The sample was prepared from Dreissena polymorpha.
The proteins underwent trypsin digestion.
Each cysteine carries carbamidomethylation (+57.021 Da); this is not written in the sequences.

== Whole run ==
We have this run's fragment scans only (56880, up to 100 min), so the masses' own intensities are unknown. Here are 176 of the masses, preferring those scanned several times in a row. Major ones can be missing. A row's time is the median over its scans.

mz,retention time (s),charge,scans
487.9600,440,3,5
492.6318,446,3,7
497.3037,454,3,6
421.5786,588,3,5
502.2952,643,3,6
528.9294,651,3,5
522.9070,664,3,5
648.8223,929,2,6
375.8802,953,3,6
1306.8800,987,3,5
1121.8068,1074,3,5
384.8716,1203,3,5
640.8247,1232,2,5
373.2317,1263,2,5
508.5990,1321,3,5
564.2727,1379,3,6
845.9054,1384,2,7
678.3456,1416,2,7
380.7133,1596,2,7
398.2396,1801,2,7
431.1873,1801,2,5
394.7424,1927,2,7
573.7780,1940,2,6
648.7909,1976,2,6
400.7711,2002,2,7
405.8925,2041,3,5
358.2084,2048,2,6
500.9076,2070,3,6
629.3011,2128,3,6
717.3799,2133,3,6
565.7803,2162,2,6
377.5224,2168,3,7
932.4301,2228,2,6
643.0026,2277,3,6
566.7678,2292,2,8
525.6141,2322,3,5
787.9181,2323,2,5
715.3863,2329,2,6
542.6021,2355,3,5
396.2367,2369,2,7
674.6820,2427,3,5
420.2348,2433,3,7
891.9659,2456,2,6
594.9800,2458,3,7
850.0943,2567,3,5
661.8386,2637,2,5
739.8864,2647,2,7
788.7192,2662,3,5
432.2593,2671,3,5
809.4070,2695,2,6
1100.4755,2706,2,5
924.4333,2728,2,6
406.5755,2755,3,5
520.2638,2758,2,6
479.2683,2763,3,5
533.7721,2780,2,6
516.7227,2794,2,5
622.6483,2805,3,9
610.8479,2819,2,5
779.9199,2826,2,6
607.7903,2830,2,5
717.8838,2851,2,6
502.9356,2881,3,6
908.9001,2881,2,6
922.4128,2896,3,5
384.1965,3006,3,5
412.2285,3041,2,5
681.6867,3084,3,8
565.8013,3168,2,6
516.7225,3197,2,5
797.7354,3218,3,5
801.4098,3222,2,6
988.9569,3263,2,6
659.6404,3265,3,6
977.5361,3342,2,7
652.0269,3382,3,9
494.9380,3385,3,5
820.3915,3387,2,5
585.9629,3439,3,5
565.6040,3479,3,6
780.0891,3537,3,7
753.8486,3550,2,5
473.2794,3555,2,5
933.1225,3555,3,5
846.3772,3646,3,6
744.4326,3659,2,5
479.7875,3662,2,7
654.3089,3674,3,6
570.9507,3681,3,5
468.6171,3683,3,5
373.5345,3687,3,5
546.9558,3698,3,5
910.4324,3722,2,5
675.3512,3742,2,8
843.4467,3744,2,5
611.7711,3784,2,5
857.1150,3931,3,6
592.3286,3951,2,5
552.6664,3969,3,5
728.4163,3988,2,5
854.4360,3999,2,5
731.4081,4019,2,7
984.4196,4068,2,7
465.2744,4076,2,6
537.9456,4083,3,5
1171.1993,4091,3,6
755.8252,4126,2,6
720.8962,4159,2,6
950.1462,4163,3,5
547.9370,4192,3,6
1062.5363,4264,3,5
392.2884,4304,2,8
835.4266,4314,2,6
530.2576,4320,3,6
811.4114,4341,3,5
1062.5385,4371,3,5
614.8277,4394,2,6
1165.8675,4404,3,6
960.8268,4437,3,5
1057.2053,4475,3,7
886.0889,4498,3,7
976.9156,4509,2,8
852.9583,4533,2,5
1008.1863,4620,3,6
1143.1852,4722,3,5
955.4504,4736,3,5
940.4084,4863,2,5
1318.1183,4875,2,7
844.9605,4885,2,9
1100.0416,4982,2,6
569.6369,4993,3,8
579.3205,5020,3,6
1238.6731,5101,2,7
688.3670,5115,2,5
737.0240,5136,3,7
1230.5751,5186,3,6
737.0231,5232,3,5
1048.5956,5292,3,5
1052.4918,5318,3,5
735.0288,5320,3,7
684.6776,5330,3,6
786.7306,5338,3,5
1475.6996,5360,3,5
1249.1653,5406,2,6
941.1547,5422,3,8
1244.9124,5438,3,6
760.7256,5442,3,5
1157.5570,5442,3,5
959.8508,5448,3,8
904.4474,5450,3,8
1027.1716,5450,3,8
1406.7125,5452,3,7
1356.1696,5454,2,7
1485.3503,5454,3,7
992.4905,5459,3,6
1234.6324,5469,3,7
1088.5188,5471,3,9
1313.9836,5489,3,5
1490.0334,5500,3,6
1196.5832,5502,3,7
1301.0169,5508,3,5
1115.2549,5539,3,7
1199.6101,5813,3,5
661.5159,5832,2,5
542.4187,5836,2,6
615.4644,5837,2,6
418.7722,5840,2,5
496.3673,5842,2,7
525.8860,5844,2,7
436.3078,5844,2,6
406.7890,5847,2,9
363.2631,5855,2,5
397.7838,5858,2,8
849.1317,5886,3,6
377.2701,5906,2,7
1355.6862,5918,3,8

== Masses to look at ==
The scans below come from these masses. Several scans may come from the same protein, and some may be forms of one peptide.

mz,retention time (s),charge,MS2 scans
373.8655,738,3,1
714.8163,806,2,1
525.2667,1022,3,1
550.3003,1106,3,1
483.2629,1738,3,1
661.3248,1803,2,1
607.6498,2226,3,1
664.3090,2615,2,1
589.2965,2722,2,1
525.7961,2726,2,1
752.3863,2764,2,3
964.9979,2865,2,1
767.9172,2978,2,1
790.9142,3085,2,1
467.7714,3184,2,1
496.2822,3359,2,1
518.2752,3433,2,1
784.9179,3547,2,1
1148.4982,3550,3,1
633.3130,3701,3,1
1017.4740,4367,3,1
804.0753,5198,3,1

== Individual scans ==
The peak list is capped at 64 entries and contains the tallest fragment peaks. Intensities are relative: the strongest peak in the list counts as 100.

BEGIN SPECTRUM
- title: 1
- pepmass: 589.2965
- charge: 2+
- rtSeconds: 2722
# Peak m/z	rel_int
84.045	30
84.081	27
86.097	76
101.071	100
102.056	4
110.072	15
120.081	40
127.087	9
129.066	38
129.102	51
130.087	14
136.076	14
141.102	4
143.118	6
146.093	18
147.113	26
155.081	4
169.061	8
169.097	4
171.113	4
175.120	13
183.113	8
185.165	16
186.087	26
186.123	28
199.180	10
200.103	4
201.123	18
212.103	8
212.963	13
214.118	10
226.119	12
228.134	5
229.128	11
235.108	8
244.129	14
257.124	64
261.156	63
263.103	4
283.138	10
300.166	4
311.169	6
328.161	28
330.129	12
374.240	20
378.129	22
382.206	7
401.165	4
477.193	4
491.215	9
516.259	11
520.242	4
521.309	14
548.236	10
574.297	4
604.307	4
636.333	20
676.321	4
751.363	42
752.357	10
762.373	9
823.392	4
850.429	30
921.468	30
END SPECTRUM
Match: AGQAVDDFINK
Match confidence: 99%
Source protein: 6-phosphogluconate dehydrogenase, decarboxylating (DPMN_119591, A0A9D4GMA0)
Fragment assignments: y1 at 147.11 | y2 at 261.16 | y3 at 374.24 | y4 at 521.31 | y5 at 636.33 | y6 at 751.36 | y7 at 850.43 | y8 at 921.47 | b2 at 129.07 | b3 at 257.12 | b4 at 328.16 | y1-H2O at 129.10 | y1-NH3 at 130.09 | y2-NH3 at 244.13 | y9-H2O++ at 516.26 | a2 at 101.07 | a3 at 229.13 | a4 at 300.17 | internal AV-CO at 143.12 | internal AV at 171.11 | internal GQ at 186.09 | internal QA at 200.10 | internal IN at 228.13 | internal DF-CO at 235.11 | internal DF at 263.10 | internal VDD at 330.13 | internal DDF at 378.13 | internal AVDD at 401.17 | internal DDFI at 491.22 | imm Q-NH3 at 84.05 | imm K-NH3 at 84.08 | imm L/I at 86.10 | imm F at 120.08

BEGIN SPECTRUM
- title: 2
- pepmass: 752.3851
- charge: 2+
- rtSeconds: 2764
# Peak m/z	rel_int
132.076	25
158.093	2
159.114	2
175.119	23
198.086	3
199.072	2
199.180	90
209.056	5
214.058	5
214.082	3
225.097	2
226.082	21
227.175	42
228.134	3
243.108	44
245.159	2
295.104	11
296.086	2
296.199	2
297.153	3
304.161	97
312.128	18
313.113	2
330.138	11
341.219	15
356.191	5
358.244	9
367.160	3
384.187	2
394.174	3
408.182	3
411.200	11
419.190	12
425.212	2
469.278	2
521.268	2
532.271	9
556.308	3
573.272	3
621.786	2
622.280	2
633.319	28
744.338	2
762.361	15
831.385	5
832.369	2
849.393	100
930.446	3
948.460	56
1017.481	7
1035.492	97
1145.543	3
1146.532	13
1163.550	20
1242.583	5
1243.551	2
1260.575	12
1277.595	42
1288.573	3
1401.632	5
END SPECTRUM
Match: IINQK(+43.01)PGGDDFTR
Match confidence: 40%
Could also be: none of these [60%]
Source protein: Ubiquitin carboxyl-terminal hydrolase 7 (DPMN_030970, A0A9D4M012), if the peptide is right
Fragment assignments: y1 at 175.12 | y9 at 1035.49 | y10 at 1163.55 | y11 at 1277.60 | b2 at 227.18 | b3 at 341.22 | b4 at 469.28 | y1-NH3 at 158.09 | y9-H2O at 1017.48 | y10-H2O at 1145.54 | y10-NH3 at 1146.53 | y10-H2O++ at 573.27 | y11-NH3 at 1260.58 | b10-H2O++ at 532.27 | a2 at 199.18 | internal IN at 228.13 | internal NQ at 243.11 | internal INQ at 356.19

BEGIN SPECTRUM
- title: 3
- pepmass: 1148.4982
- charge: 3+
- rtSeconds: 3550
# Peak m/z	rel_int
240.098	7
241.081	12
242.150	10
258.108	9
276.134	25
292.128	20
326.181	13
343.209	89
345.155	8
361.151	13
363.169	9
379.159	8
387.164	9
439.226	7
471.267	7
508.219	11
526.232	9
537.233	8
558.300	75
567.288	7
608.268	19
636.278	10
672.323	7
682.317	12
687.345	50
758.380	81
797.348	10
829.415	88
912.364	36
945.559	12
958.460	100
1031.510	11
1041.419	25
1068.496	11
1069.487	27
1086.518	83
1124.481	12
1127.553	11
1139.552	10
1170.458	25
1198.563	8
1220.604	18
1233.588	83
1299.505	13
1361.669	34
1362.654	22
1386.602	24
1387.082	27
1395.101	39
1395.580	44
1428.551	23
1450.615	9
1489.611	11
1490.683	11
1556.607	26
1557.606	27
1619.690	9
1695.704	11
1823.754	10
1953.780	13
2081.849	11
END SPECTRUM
Match: GAFSYQPPRTDDDDEEEEQFQEAAESQPAR as its M+1 isotope
Match confidence: 99%
Source protein: COPA/B TPR domain-containing protein (DPMN_190699, A0A9D3Y0G6)
Fragment assignments: y3 at 343.21 | y4 at 471.27 | y5 at 558.30 | y6 at 687.35 | y7 at 758.38 | y8 at 829.42 | y9 at 958.46 | y10 at 1086.52 | y11 at 1233.59 | y12 at 1361.67 | y13 at 1490.68 | y24++ at 1395.10 | b3 at 276.13 | b4 at 363.17 | b5 at 526.23 | b13 at 1450.62 | b16 at 1823.75 | b16++ at 912.36 | b18 at 2081.85 | b18++ at 1041.42 | y3-NH3 at 326.18 | y10-H2O at 1068.50 | y10-NH3 at 1069.49 | y12-H2O++ at 672.32 | y24-NH3++ at 1386.60 | b4-H2O at 345.16 | b5-H2O at 508.22 | b6-H2O at 636.28 | b20-NH3++ at 1170.46 | internal EQ-H2O at 240.10 | internal EQ at 258.11 | internal YQ at 292.13 | internal SYQ-H2O at 361.15 | internal SYQ at 379.16 | internal PPRTD at 567.29 | internal PPRTDD at 682.32

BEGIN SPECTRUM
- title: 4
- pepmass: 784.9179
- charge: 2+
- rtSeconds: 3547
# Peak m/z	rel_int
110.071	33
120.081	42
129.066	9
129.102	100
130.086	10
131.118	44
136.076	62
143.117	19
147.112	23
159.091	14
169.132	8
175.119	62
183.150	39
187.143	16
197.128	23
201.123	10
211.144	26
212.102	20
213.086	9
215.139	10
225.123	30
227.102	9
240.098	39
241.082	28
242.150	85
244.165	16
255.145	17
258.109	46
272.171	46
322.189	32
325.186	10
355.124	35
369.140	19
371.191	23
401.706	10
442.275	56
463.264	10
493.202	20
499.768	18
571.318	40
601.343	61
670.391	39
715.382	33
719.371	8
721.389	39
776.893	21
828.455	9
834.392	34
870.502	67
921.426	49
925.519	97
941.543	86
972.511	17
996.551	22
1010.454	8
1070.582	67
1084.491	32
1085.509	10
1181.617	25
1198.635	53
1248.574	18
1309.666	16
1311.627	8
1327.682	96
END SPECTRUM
Match: IQEQEASLVEGLPR
Match confidence: 99%
Source protein: Active breakpoint cluster region-related protein (DPMN_100227, A0A9D4LGM8)
Fragment assignments: y1 at 175.12 | y2 at 272.17 | y4 at 442.28 | y5 at 571.32 | y6 at 670.39 | y8 at 870.50 | y9 at 941.54 | y10 at 1070.58 | y11 at 1198.64 | y12 at 1327.68 | b2 at 242.15 | b3 at 371.19 | y2-NH3 at 255.15 | y11-NH3 at 1181.62 | y12-H2O at 1309.67 | y13-H2O++ at 719.37 | b2-NH3 at 225.12

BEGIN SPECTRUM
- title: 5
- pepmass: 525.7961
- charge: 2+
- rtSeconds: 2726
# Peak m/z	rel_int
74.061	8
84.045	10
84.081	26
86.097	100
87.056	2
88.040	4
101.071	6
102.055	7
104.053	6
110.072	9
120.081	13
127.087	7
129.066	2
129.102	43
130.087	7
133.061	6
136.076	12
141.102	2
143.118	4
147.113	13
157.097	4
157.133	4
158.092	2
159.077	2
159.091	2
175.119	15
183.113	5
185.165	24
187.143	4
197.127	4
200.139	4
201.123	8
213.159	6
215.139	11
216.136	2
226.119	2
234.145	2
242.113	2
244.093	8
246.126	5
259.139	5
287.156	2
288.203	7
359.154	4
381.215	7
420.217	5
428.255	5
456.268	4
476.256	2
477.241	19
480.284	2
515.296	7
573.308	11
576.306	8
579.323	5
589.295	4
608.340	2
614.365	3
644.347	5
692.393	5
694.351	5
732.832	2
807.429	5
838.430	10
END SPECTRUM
Match: VLTEQVFSK
Match confidence: 99%
Source protein: OPA3-like protein (DPMN_090444, A0A9D4KY84)
Fragment assignments: y1 at 147.11 | y2 at 234.15 | y3 at 381.22 | y4 at 480.28 | y5 at 608.34 | y7 at 838.43 | y8++ at 476.26 | b2 at 213.16 | y1-H2O at 129.10 | y1-NH3 at 130.09 | y2-H2O at 216.14 | a2 at 185.17 | internal TEQ at 359.15 | imm T at 74.06 | imm E-H2O at 84.05 | imm K-NH3 at 84.08 | imm L/I at 86.10 | imm Q at 101.07 | imm E at 102.06 | imm F at 120.08

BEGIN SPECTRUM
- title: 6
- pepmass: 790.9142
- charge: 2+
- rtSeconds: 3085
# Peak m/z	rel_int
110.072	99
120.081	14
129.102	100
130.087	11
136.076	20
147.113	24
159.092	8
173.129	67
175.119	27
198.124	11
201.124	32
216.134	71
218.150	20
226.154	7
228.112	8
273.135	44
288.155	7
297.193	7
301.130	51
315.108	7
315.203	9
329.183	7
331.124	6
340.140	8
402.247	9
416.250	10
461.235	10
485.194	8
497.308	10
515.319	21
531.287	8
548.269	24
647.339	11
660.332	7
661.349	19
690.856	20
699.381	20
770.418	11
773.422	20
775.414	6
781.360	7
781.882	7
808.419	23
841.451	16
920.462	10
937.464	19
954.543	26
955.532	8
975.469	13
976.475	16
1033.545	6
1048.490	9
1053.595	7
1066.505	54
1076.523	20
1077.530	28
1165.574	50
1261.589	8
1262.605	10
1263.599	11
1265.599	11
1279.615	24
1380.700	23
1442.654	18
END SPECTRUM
Match: TVSKVEEFLSNEAK
Match confidence: 99%
Source protein: 6-phosphogluconate dehydrogenase, decarboxylating (DPMN_119591, A0A9D4GMA0)
Fragment assignments: y1 at 147.11 | y2 at 218.15 | y4 at 461.24 | y5 at 548.27 | y6 at 661.35 | y7 at 808.42 | y8 at 937.46 | y9 at 1066.51 | y10 at 1165.57 | y11++ at 647.34 | y12 at 1380.70 | y12++ at 690.86 | b2 at 201.12 | b3 at 288.16 | b4 at 416.25 | b5 at 515.32 | y1-H2O at 129.10 | y1-NH3 at 130.09 | y3-H2O at 329.18 | y9-H2O at 1048.49 | b5-H2O at 497.31 | a2 at 173.13 | internal VSK-H2O at 297.19 | internal VSK at 315.20 | internal SNE at 331.12 | imm F at 120.08

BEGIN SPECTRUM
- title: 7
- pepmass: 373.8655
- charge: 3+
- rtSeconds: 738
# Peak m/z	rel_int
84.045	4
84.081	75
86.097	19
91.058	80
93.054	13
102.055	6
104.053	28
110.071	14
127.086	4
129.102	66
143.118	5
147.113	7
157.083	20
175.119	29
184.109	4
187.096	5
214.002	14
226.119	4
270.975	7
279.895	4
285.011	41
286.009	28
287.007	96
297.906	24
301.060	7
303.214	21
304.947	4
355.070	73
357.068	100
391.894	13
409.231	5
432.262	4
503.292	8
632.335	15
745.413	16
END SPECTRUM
Match: MDKLEAEKR
Match confidence: 95%
Source protein: Coiled-coil domain-containing protein 6 (DPMN_030891, A0A9D4M189)
Fragment assignments: y1 at 175.12 | y2 at 303.21 | y4 at 503.29 | y5 at 632.34 | y6 at 745.41 | imm E-H2O at 84.05 | imm K-NH3 at 84.08 | imm L/I at 86.10 | imm E at 102.06 | imm M at 104.05

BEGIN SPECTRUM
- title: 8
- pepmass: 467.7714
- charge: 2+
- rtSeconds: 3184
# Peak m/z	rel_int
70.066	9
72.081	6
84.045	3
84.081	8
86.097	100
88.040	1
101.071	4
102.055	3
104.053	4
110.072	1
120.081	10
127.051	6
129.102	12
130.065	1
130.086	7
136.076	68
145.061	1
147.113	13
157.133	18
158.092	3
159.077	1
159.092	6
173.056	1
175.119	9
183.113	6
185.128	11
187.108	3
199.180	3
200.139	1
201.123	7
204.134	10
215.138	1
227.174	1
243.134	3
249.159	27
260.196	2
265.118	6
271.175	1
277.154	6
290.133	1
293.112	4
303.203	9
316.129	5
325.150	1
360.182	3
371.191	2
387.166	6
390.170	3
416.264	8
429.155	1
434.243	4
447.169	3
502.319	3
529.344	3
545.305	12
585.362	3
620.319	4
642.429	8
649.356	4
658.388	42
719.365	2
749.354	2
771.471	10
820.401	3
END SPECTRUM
Match: YLLEQIR
Match confidence: 98%
Source protein: 6-phosphogluconate dehydrogenase, decarboxylating (DPMN_119591, A0A9D4GMA0)
Fragment assignments: y1 at 175.12 | y3 at 416.26 | y4 at 545.31 | y5 at 658.39 | y6 at 771.47 | b2 at 277.15 | y1-NH3 at 158.09 | y2-NH3 at 271.18 | a2 at 249.16 | internal LL-CO at 199.18 | internal LE-CO at 215.14 | internal LL at 227.17 | internal LE at 243.13 | internal LEQ at 371.19 | imm E-H2O at 84.05 | imm L/I at 86.10 | imm Q at 101.07 | imm E at 102.06 | imm Y at 136.08
Probably mixed in: LAEWMVGK (2+, m/z 467.25): y1 at 147.11 | b2 at 185.13 | y2 at 204.13 | y3 at 303.20 | y4 at 434.24 | y5 at 620.32 | y7 at 820.40

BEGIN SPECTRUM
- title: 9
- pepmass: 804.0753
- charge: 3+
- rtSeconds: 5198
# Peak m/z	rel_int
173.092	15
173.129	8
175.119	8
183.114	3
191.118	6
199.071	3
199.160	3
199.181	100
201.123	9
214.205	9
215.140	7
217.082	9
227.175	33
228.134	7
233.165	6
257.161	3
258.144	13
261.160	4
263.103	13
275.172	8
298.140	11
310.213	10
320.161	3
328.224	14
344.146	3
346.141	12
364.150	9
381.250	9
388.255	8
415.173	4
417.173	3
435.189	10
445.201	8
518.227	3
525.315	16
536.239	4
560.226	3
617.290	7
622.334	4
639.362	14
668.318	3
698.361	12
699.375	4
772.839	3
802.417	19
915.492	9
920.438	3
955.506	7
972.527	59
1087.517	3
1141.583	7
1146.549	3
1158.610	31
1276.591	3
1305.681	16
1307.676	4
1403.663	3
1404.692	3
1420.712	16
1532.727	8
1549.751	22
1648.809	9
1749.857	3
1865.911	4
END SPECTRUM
Match: LITAFDTVEDFWGLYNHIQK
Match confidence: 99%
Source protein: EIF-4F 25 kDa subunit (DPMN_033193, A0A9D4RKX9)
Fragment assignments: y2 at 275.17 | y3 at 388.26 | y4 at 525.32 | y5 at 639.36 | y6 at 802.42 | y7 at 915.49 | y8 at 972.53 | y9 at 1158.61 | y10 at 1305.68 | y11 at 1420.71 | y12 at 1549.75 | y13 at 1648.81 | y14 at 1749.86 | b2 at 227.18 | b3 at 328.22 | y2-H2O at 257.16 | y2-NH3 at 258.14 | y5-NH3 at 622.33 | y8-NH3 at 955.51 | y9-NH3 at 1141.58 | y11-NH3 at 1403.66 | y12-NH3 at 1532.73 | b3-H2O at 310.21 | b4-H2O at 381.25 | b10-H2O at 1087.52 | a2 at 199.18 | internal TA at 173.09 | internal TV-CO at 173.13 | internal TV-H2O at 183.11 | internal DT-H2O at 199.07 | internal TV at 201.12 | internal IT at 215.14 | internal DT at 217.08 | internal FD at 263.10 | internal TAF at 320.16 | internal VED at 344.15 | internal FDT-H2O at 346.14 | internal FDT at 364.15 | internal YNH at 415.17 | internal TAFD at 435.19

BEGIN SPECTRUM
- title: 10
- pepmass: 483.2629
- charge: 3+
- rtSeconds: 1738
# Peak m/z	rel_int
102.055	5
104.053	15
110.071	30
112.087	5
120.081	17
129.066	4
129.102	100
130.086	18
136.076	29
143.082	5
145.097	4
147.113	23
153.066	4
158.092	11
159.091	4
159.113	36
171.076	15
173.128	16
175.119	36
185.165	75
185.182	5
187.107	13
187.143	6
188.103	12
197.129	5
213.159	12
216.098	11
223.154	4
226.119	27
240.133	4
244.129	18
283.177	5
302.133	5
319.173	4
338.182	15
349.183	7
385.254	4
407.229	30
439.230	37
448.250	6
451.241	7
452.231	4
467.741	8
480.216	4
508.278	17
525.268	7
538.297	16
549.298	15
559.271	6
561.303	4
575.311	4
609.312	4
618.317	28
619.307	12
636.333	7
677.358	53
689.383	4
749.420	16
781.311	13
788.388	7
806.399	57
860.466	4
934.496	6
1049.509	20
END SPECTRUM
Match: VISVDKEGATVSSR
Match confidence: 99%
Source protein: EMC1 first beta-propeller domain-containing protein (DPMN_125826, A0A9D4JXJ8)
Fragment assignments: y1 at 175.12 | y3 at 349.18 | y4 at 448.25 | y5 at 549.30 | y7 at 677.36 | y8 at 806.40 | y9 at 934.50 | y10++ at 525.27 | y12++ at 618.32 | b2 at 213.16 | y1-NH3 at 158.09 | y8-H2O at 788.39 | y12-H2O++ at 609.31 | a2 at 185.17 | internal SVD at 302.13 | imm E at 102.06 | imm R-NH3 at 112.09

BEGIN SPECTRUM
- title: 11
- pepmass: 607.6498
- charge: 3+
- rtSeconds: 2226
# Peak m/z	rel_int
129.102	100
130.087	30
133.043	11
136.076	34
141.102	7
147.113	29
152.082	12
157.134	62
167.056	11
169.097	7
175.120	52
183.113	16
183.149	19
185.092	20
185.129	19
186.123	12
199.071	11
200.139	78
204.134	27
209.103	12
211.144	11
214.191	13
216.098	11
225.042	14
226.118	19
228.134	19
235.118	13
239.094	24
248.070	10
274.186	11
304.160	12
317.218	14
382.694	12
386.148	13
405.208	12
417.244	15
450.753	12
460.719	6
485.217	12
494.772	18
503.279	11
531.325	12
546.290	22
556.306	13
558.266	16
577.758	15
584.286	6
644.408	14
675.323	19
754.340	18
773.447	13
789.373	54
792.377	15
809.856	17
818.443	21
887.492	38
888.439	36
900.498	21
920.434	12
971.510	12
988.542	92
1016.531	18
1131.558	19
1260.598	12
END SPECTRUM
Match: TTAHFPHQPQCVVLGK as its M+1 isotope
Match confidence: 90%
Source protein: EMC1 first beta-propeller domain-containing protein (DPMN_125826, A0A9D4JXJ8)
Fragment assignments: y1 at 147.11 | y2 at 204.13 | y3 at 317.22 | y8 at 900.50 | y8++ at 450.75 | b5 at 558.27 | b7 at 792.38 | b8 at 920.43 | b8++ at 460.72 | y1-H2O at 129.10 | y1-NH3 at 130.09 | y2-H2O at 186.12 | b2-H2O at 185.09 | imm C(cam) at 133.04

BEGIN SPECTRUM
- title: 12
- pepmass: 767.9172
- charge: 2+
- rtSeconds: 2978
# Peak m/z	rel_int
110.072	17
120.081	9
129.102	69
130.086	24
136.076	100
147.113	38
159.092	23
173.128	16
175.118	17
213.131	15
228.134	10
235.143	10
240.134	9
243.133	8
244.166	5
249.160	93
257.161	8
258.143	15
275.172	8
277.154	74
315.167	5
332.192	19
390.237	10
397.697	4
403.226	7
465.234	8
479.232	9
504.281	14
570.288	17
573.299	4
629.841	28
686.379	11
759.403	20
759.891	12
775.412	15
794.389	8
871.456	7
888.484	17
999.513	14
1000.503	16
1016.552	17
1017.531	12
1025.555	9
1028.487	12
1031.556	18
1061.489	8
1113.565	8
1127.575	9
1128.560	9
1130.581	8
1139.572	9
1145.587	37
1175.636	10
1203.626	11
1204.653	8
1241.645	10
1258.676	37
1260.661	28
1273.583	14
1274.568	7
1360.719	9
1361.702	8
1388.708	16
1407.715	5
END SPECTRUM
Against scan 8, the neutral mass is about 600.29 Da heavier. Recurring here: scan 8's b2. Shifted by that mass: scan 8's y1 to 775.41 (y7 here), y3 to 1016.55 (y9 here), y4 to 1145.59 (y10 here), y5 to 1258.68 (y11 here).
Match: YLLEQIRDTAGQK
Match confidence: 99%
Source protein: 6-phosphogluconate dehydrogenase, decarboxylating (DPMN_119591, A0A9D4GMA0)
Fragment assignments: y1 at 147.11 | y2 at 275.17 | y3 at 332.19 | y4 at 403.23 | y5 at 504.28 | y7 at 775.41 | y8 at 888.48 | y9 at 1016.55 | y10 at 1145.59 | y10++ at 573.30 | y11 at 1258.68 | y11++ at 629.84 | y12++ at 686.38 | b2 at 277.15 | b3 at 390.24 | b8 at 1031.56 | b10 at 1203.63 | b11 at 1260.66 | b12 at 1388.71 | y1-H2O at 129.10 | y1-NH3 at 130.09 | y2-H2O at 257.16 | y2-NH3 at 258.14 | y3-NH3 at 315.17 | y8-NH3 at 871.46 | y9-NH3 at 999.51 | y10-H2O at 1127.58 | y10-NH3 at 1128.56 | y11-NH3 at 1241.65 | a2 at 249.16 | a10 at 1175.64 | a12 at 1360.72 | prec-NH3++ at 759.40 | internal LE at 243.13 | imm Y at 136.08

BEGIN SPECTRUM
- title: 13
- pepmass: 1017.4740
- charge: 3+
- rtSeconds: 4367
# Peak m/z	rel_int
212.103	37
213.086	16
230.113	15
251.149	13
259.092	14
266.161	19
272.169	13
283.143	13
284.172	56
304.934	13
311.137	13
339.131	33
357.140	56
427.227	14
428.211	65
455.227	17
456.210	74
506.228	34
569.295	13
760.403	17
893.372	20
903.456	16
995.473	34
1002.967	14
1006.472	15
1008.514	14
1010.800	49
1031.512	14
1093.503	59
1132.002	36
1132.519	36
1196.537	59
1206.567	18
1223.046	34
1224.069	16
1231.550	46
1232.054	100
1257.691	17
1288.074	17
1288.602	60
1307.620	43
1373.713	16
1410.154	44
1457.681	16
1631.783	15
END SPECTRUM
Match: QTSGVIAEEEEEDEEDLLRDEFSLHK as its M+3 isotope
Match confidence: 90%
Source protein: EMC1 first beta-propeller domain-containing protein (DPMN_125826, A0A9D4JXJ8)
Fragment assignments: y2 at 284.17 | y6 at 760.40 | y8 at 1031.51 | y10 at 1257.69 | y20++ at 1231.55 | y21++ at 1288.07 | b2 at 230.11 | y2-H2O at 266.16 | y20-NH3++ at 1223.05 | b2-H2O at 212.10 | b2-NH3 at 213.09 | b4-NH3 at 357.14 | b5-H2O at 455.23 | b5-NH3 at 456.21 | b6-NH3 at 569.30 | prec-NH3+++ at 1010.80 | y20++ M+1 at 1232.05

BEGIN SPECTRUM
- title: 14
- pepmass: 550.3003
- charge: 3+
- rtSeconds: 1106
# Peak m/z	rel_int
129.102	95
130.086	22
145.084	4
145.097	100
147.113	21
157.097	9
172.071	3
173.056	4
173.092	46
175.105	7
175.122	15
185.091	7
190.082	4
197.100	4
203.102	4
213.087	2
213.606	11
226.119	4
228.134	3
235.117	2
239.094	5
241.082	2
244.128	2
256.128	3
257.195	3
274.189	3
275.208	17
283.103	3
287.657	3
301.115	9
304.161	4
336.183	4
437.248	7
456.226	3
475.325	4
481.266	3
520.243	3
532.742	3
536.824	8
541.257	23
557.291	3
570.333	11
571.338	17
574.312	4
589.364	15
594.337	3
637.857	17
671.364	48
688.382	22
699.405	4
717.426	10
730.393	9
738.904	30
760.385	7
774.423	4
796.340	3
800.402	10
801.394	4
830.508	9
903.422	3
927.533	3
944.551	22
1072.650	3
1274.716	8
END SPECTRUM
Match: TATTSDKNLQNSLKK
Match confidence: 99%
Source protein: Transcription factor BTF3 (DPMN_192604, A0A9D3Y508)
Fragment assignments: y1 at 147.11 | y2 at 275.21 | y4 at 475.33 | y5 at 589.36 | y6 at 717.43 | y7 at 830.51 | y8 at 944.55 | y9 at 1072.65 | y9++ at 536.82 | y10++ at 594.34 | y11 at 1274.72 | y11++ at 637.86 | y12++ at 688.38 | y13++ at 738.90 | y14++ at 774.42 | b2 at 173.09 | y1-H2O at 129.10 | y1-NH3 at 130.09 | y2-H2O at 257.20 | y8-NH3 at 927.53 | y13-NH3++ at 730.39 | b3-H2O at 256.13 | a2 at 145.10 | internal TT-H2O at 185.09 | internal TT at 203.10 | internal NL at 228.13 | internal DK at 244.13

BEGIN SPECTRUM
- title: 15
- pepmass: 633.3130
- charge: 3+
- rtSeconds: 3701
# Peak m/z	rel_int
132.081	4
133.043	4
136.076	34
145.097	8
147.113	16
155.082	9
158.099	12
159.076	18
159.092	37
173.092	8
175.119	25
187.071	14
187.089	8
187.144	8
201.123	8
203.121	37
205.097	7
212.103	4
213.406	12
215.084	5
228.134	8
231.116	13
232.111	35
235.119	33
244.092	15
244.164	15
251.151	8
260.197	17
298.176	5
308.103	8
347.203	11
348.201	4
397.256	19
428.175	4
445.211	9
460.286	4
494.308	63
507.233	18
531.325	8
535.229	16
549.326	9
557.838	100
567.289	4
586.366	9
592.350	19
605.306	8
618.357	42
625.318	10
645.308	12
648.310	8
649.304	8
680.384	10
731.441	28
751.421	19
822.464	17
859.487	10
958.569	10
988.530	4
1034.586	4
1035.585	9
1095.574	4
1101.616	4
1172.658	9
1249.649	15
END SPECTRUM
Match: YGPSLMPGGSEAAWPHIK
Match confidence: 99%
Source protein: 6-phosphogluconate dehydrogenase, decarboxylating (DPMN_119591, A0A9D4GMA0)
Fragment assignments: y1 at 147.11 | y2 at 260.20 | y3 at 397.26 | y4 at 494.31 | y5 at 680.38 | y6 at 751.42 | y7 at 822.46 | y10 at 1095.57 | y12 at 1249.65 | y12++ at 625.32 | b6 at 649.30 | internal PGG at 212.10 | internal PSL at 298.18 | internal PHI at 348.20 | internal PGGSE at 428.18 | imm Y at 136.08 | imm W at 159.09
Probably mixed in: DAGAGGLALAIEGPSKTEIK (3+, m/z 633.34): b2 at 187.07 | b3 at 244.09 | y8 at 859.49 | y9 at 988.53 | y10 at 1101.62 | y11 at 1172.66

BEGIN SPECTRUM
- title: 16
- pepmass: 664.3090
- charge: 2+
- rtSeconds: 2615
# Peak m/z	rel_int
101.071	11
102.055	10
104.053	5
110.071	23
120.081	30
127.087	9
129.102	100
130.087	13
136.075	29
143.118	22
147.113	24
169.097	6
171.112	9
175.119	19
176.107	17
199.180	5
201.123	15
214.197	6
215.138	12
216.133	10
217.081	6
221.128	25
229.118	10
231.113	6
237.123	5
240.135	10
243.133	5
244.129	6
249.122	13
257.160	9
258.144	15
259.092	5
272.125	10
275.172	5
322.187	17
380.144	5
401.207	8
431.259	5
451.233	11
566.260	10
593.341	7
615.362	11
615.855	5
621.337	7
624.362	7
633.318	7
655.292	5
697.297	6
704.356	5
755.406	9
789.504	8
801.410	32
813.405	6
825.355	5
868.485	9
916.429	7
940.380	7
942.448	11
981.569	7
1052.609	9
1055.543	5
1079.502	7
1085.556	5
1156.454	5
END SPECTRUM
Match: FTYDPASDANVK
Match confidence: 99%
Source protein: Ubiquitin carboxyl-terminal hydrolase 7 (DPMN_030970, A0A9D4M012)
Fragment assignments: y1 at 147.11 | y4 at 431.26 | y6 at 633.32 | y7 at 704.36 | y8 at 801.41 | y8++ at 401.21 | y9 at 916.43 | y10 at 1079.50 | b2 at 249.12 | y1-H2O at 129.10 | y1-NH3 at 130.09 | b2-H2O at 231.11 | a2 at 221.13 | internal TYD at 380.14 | imm F at 120.08 | imm Y at 136.08

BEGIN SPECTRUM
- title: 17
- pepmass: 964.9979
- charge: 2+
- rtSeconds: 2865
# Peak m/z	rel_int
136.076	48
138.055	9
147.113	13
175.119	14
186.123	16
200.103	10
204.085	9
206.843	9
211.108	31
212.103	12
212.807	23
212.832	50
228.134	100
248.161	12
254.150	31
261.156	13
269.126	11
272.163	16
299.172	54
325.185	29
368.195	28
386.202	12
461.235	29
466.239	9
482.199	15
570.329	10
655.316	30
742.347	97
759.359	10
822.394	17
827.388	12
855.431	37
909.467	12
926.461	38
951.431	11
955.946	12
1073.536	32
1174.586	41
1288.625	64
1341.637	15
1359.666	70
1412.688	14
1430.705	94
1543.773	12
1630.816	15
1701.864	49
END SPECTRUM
Match: VQASLAANTFAISGHAENK
Match confidence: 99%
Source protein: Transcription factor BTF3 (DPMN_192604, A0A9D3Y508)
Fragment assignments: y1 at 147.11 | y2 at 261.16 | y4 at 461.24 | y6 at 655.32 | y7 at 742.35 | y8 at 855.43 | y9 at 926.46 | y10 at 1073.54 | y11 at 1174.59 | y12 at 1288.63 | y13 at 1359.67 | y14 at 1430.71 | y15 at 1543.77 | y16 at 1630.82 | y17 at 1701.86 | b2 at 228.13 | b3 at 299.17 | b4 at 386.20 | b6 at 570.33 | y14-H2O at 1412.69 | b2-NH3 at 211.11 | b4-H2O at 368.20 | internal QA at 200.10

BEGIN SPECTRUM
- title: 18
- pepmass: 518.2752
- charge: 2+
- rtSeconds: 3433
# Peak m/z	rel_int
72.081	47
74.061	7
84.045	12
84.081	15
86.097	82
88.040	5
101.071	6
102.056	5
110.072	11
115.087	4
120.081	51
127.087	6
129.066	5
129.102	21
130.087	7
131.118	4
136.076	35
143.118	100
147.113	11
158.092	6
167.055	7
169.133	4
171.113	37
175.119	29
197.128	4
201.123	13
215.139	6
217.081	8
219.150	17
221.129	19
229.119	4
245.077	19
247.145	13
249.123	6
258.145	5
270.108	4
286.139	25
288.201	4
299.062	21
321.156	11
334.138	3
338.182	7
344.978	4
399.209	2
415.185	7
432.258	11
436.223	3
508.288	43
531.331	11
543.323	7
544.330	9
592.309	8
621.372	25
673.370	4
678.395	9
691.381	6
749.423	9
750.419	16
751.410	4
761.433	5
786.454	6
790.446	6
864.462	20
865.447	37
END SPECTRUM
Match: GLDEIGIYR
Match confidence: 99%
Source protein: Active breakpoint cluster region-related protein (DPMN_100227, A0A9D4LGM8)
Fragment assignments: y1 at 175.12 | y2 at 338.18 | y4 at 508.29 | y5 at 621.37 | y6 at 750.42 | y7 at 865.45 | b2 at 171.11 | b3 at 286.14 | b4 at 415.19 | y1-NH3 at 158.09 | y2-NH3 at 321.16 | a2 at 143.12 | a3 at 258.15 | internal LD-CO at 201.12 | internal DE-CO at 217.08 | internal LD at 229.12 | internal DE at 245.08 | imm E-H2O at 84.05 | imm L/I at 86.10 | imm D at 88.04 | imm E at 102.06 | imm Y at 136.08

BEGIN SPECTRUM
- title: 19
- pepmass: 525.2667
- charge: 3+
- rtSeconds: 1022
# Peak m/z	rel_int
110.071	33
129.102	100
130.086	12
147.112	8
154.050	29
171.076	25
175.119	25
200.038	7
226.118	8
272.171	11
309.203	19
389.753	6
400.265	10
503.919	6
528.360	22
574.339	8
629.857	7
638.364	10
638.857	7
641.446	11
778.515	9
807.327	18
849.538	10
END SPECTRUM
Match: SM(+15.99)EDM(+15.99)VAHLKKPR
Match confidence: 99%
Source protein: 6-phosphogluconate dehydrogenase, decarboxylating (DPMN_119591, A0A9D4GMA0)
Fragment assignments: y1 at 175.12 | y2 at 272.17 | y3 at 400.27 | y4 at 528.36 | y5 at 641.45 | y6++ at 389.75 | y7 at 849.54 | b2-CH4SO at 171.08 | imm H at 110.07

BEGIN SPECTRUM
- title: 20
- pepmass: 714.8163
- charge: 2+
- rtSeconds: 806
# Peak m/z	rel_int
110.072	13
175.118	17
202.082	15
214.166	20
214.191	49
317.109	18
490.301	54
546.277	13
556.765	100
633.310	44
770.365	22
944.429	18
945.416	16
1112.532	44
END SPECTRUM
Match: SNDPASSHSHFSR
Match confidence: 99%
Source protein: G-protein coupled receptors family 1 profile domain-containing protein (DPMN_116975, A0A9D4KP62)
Fragment assignments: y1 at 175.12 | y4 at 546.28 | y5 at 633.31 | y6 at 770.37 | y8 at 944.43 | y10 at 1112.53 | y10++ at 556.77 | b2 at 202.08 | b3 at 317.11 | imm H at 110.07

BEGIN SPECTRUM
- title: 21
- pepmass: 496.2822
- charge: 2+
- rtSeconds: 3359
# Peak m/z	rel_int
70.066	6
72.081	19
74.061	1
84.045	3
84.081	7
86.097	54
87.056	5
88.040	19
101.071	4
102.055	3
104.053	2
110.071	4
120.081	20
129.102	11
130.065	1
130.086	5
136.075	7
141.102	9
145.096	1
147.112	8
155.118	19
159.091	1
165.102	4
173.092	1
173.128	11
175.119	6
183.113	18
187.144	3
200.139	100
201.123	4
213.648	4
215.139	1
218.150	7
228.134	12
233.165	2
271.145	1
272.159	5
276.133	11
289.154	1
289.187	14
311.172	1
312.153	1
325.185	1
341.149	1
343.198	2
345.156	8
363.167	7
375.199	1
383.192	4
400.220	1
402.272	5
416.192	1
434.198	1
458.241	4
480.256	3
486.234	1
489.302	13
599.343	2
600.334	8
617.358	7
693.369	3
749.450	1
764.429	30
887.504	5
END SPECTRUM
Match: NIFQSIAAK
Match confidence: 99%
Source protein: 6-phosphogluconate dehydrogenase, decarboxylating (DPMN_119591, A0A9D4GMA0)
Fragment assignments: y1 at 147.11 | y2 at 218.15 | y3 at 289.19 | y4 at 402.27 | y5 at 489.30 | y6 at 617.36 | y7 at 764.43 | b2 at 228.13 | b3 at 375.20 | y1-H2O at 129.10 | y1-NH3 at 130.09 | y2-NH3 at 201.12 | y3-NH3 at 272.16 | y6-H2O at 599.34 | y6-NH3 at 600.33 | b4-NH3 at 486.23 | a1 at 87.06 | a2 at 200.14 | internal FQ at 276.13 | internal SIAA at 343.20 | internal FQS-H2O at 345.16 | internal FQS at 363.17 | internal QSIA at 400.22 | imm Q-NH3 at 84.05 | imm K-NH3 at 84.08 | imm L/I at 86.10 | imm Q at 101.07 | imm F at 120.08

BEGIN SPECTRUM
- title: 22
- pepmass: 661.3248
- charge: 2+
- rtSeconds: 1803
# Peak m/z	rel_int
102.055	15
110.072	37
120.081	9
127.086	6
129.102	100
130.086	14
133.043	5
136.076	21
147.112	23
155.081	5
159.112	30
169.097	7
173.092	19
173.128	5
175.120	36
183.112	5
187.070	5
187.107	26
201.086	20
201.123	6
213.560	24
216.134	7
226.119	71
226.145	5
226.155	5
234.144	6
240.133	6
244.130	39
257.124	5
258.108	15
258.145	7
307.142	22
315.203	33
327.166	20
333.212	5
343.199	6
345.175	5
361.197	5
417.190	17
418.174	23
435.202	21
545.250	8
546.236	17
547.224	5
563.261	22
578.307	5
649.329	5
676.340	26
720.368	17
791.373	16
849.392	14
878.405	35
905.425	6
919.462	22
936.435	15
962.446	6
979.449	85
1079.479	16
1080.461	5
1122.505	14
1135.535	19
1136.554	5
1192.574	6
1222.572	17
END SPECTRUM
Match: VSGVTSDIQQCK
Match confidence: 99%
Source protein: Active breakpoint cluster region-related protein (DPMN_100227, A0A9D4LGM8)
Fragment assignments: y1 at 147.11 | y2 at 307.14 | y3 at 435.20 | y4 at 563.26 | y5 at 676.34 | y6 at 791.37 | y7 at 878.41 | y8 at 979.45 | y10 at 1135.54 | y11 at 1222.57 | b2 at 187.11 | b3 at 244.13 | b4 at 343.20 | y1-H2O at 129.10 | y1-NH3 at 130.09 | y3-H2O at 417.19 | y3-NH3 at 418.17 | y4-H2O at 545.25 | y4-NH3 at 546.24 | b2-H2O at 169.10 | b3-H2O at 226.12 | a2 at 159.11 | a3 at 216.13 | a4 at 315.20 | internal VT-CO at 173.13 | internal VT-H2O at 183.11 | internal VT at 201.12 | internal GVT-H2O at 240.13 | internal QQ at 257.12 | internal GVT at 258.15 | internal SGVT at 345.18 | imm C(cam) at 133.04
Probably mixed in: AEGESEAANMVSK (2+, m/z 661.80): b2 at 201.09 | y2 at 234.14 | b3 at 258.11 | y3 at 333.21 | y6 at 649.33 | y7 at 720.37 | y11 at 1122.51

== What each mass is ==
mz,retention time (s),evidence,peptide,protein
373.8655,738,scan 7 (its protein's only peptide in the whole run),MDKLEAEKR,Coiled-coil domain-containing protein 6 (A0A9D4M189) (rests on one peptide)
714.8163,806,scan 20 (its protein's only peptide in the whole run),SNDPASSHSHFSR,G-protein coupled receptors family 1 profile domain-containing protein (A0A9D4KP62) (rests on one peptide)
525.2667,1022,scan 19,SM(+15.99)EDM(+15.99)VAHLKKPR,"6-phosphogluconate dehydrogenase, decarboxylating (A0A9D4GMA0)"
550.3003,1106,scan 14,TATTSDKNLQNSLKK,Transcription factor BTF3 (A0A9D3Y508)
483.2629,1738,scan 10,VISVDKEGATVSSR,EMC1 first beta-propeller domain-containing protein (A0A9D4JXJ8)
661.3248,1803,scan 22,VSGVTSDIQQCK,Active breakpoint cluster region-related protein (A0A9D4LGM8)
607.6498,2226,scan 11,TTAHFPHQPQCVVLGK as its M+1 isotope,EMC1 first beta-propeller domain-containing protein (A0A9D4JXJ8)
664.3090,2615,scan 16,FTYDPASDANVK,Ubiquitin carboxyl-terminal hydrolase 7 (A0A9D4M012)
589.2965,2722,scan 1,AGQAVDDFINK,"6-phosphogluconate dehydrogenase, decarboxylating (A0A9D4GMA0)"
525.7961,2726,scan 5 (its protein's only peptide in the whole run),VLTEQVFSK,OPA3-like protein (A0A9D4KY84) (rests on one peptide)
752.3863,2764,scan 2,IINQK(+43.01)PGGDDFTR (only a guess),"Ubiquitin carboxyl-terminal hydrolase 7 (A0A9D4M012), if the peptide is right"
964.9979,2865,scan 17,VQASLAANTFAISGHAENK,Transcription factor BTF3 (A0A9D3Y508)
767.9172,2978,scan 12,YLLEQIRDTAGQK,"6-phosphogluconate dehydrogenase, decarboxylating (A0A9D4GMA0)"
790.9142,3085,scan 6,TVSKVEEFLSNEAK,"6-phosphogluconate dehydrogenase, decarboxylating (A0A9D4GMA0)"
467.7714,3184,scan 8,YLLEQIR,"6-phosphogluconate dehydrogenase, decarboxylating (A0A9D4GMA0)"
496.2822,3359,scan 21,NIFQSIAAK,"6-phosphogluconate dehydrogenase, decarboxylating (A0A9D4GMA0)"
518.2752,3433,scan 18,GLDEIGIYR,Active breakpoint cluster region-related protein (A0A9D4LGM8)
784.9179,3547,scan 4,IQEQEASLVEGLPR,Active breakpoint cluster region-related protein (A0A9D4LGM8)
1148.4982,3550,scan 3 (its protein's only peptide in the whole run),GAFSYQPPRTDDDDEEEEQFQEAAESQPAR as its M+1 isotope,COPA/B TPR domain-containing protein (A0A9D3Y0G6) (rests on one peptide)
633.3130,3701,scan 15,YGPSLMPGGSEAAWPHIK,"6-phosphogluconate dehydrogenase, decarboxylating (A0A9D4GMA0)"
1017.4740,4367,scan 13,QTSGVIAEEEEEDEEDLLRDEFSLHK as its M+3 isotope,EMC1 first beta-propeller domain-containing protein (A0A9D4JXJ8)
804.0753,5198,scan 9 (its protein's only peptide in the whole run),LITAFDTVEDFWGLYNHIQK,EIF-4F 25 kDa subunit (A0A9D4RKX9) (rests on one peptide)

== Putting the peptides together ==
- Scans 1, 6, 8, 12, 15, 19 and 21: 7 peptides of 6-phosphogluconate dehydrogenase, decarboxylating (DPMN_119591, A0A9D4GMA0). These scans cover residues 37-50, 59-71, 79-89, 139-165 and 250-262 of its 484 residues.
- Scans 4, 18 and 22: 3 peptides of Active breakpoint cluster region-related protein (DPMN_100227, A0A9D4LGM8). These scans cover residues 1047-1060 and 1302-1322 of its 1327 residues.
- Scans 10, 11 and 13: 3 peptides of EMC1 first beta-propeller domain-containing protein (DPMN_125826, A0A9D4JXJ8). These scans cover residues 183-196, 814-839 and 887-902 of its 1142 residues.
- Scans 14 and 17: 2 peptides of Transcription factor BTF3 (DPMN_192604, A0A9D3Y508). These scans cover residues 33-47 and 76-94 of its 169 residues.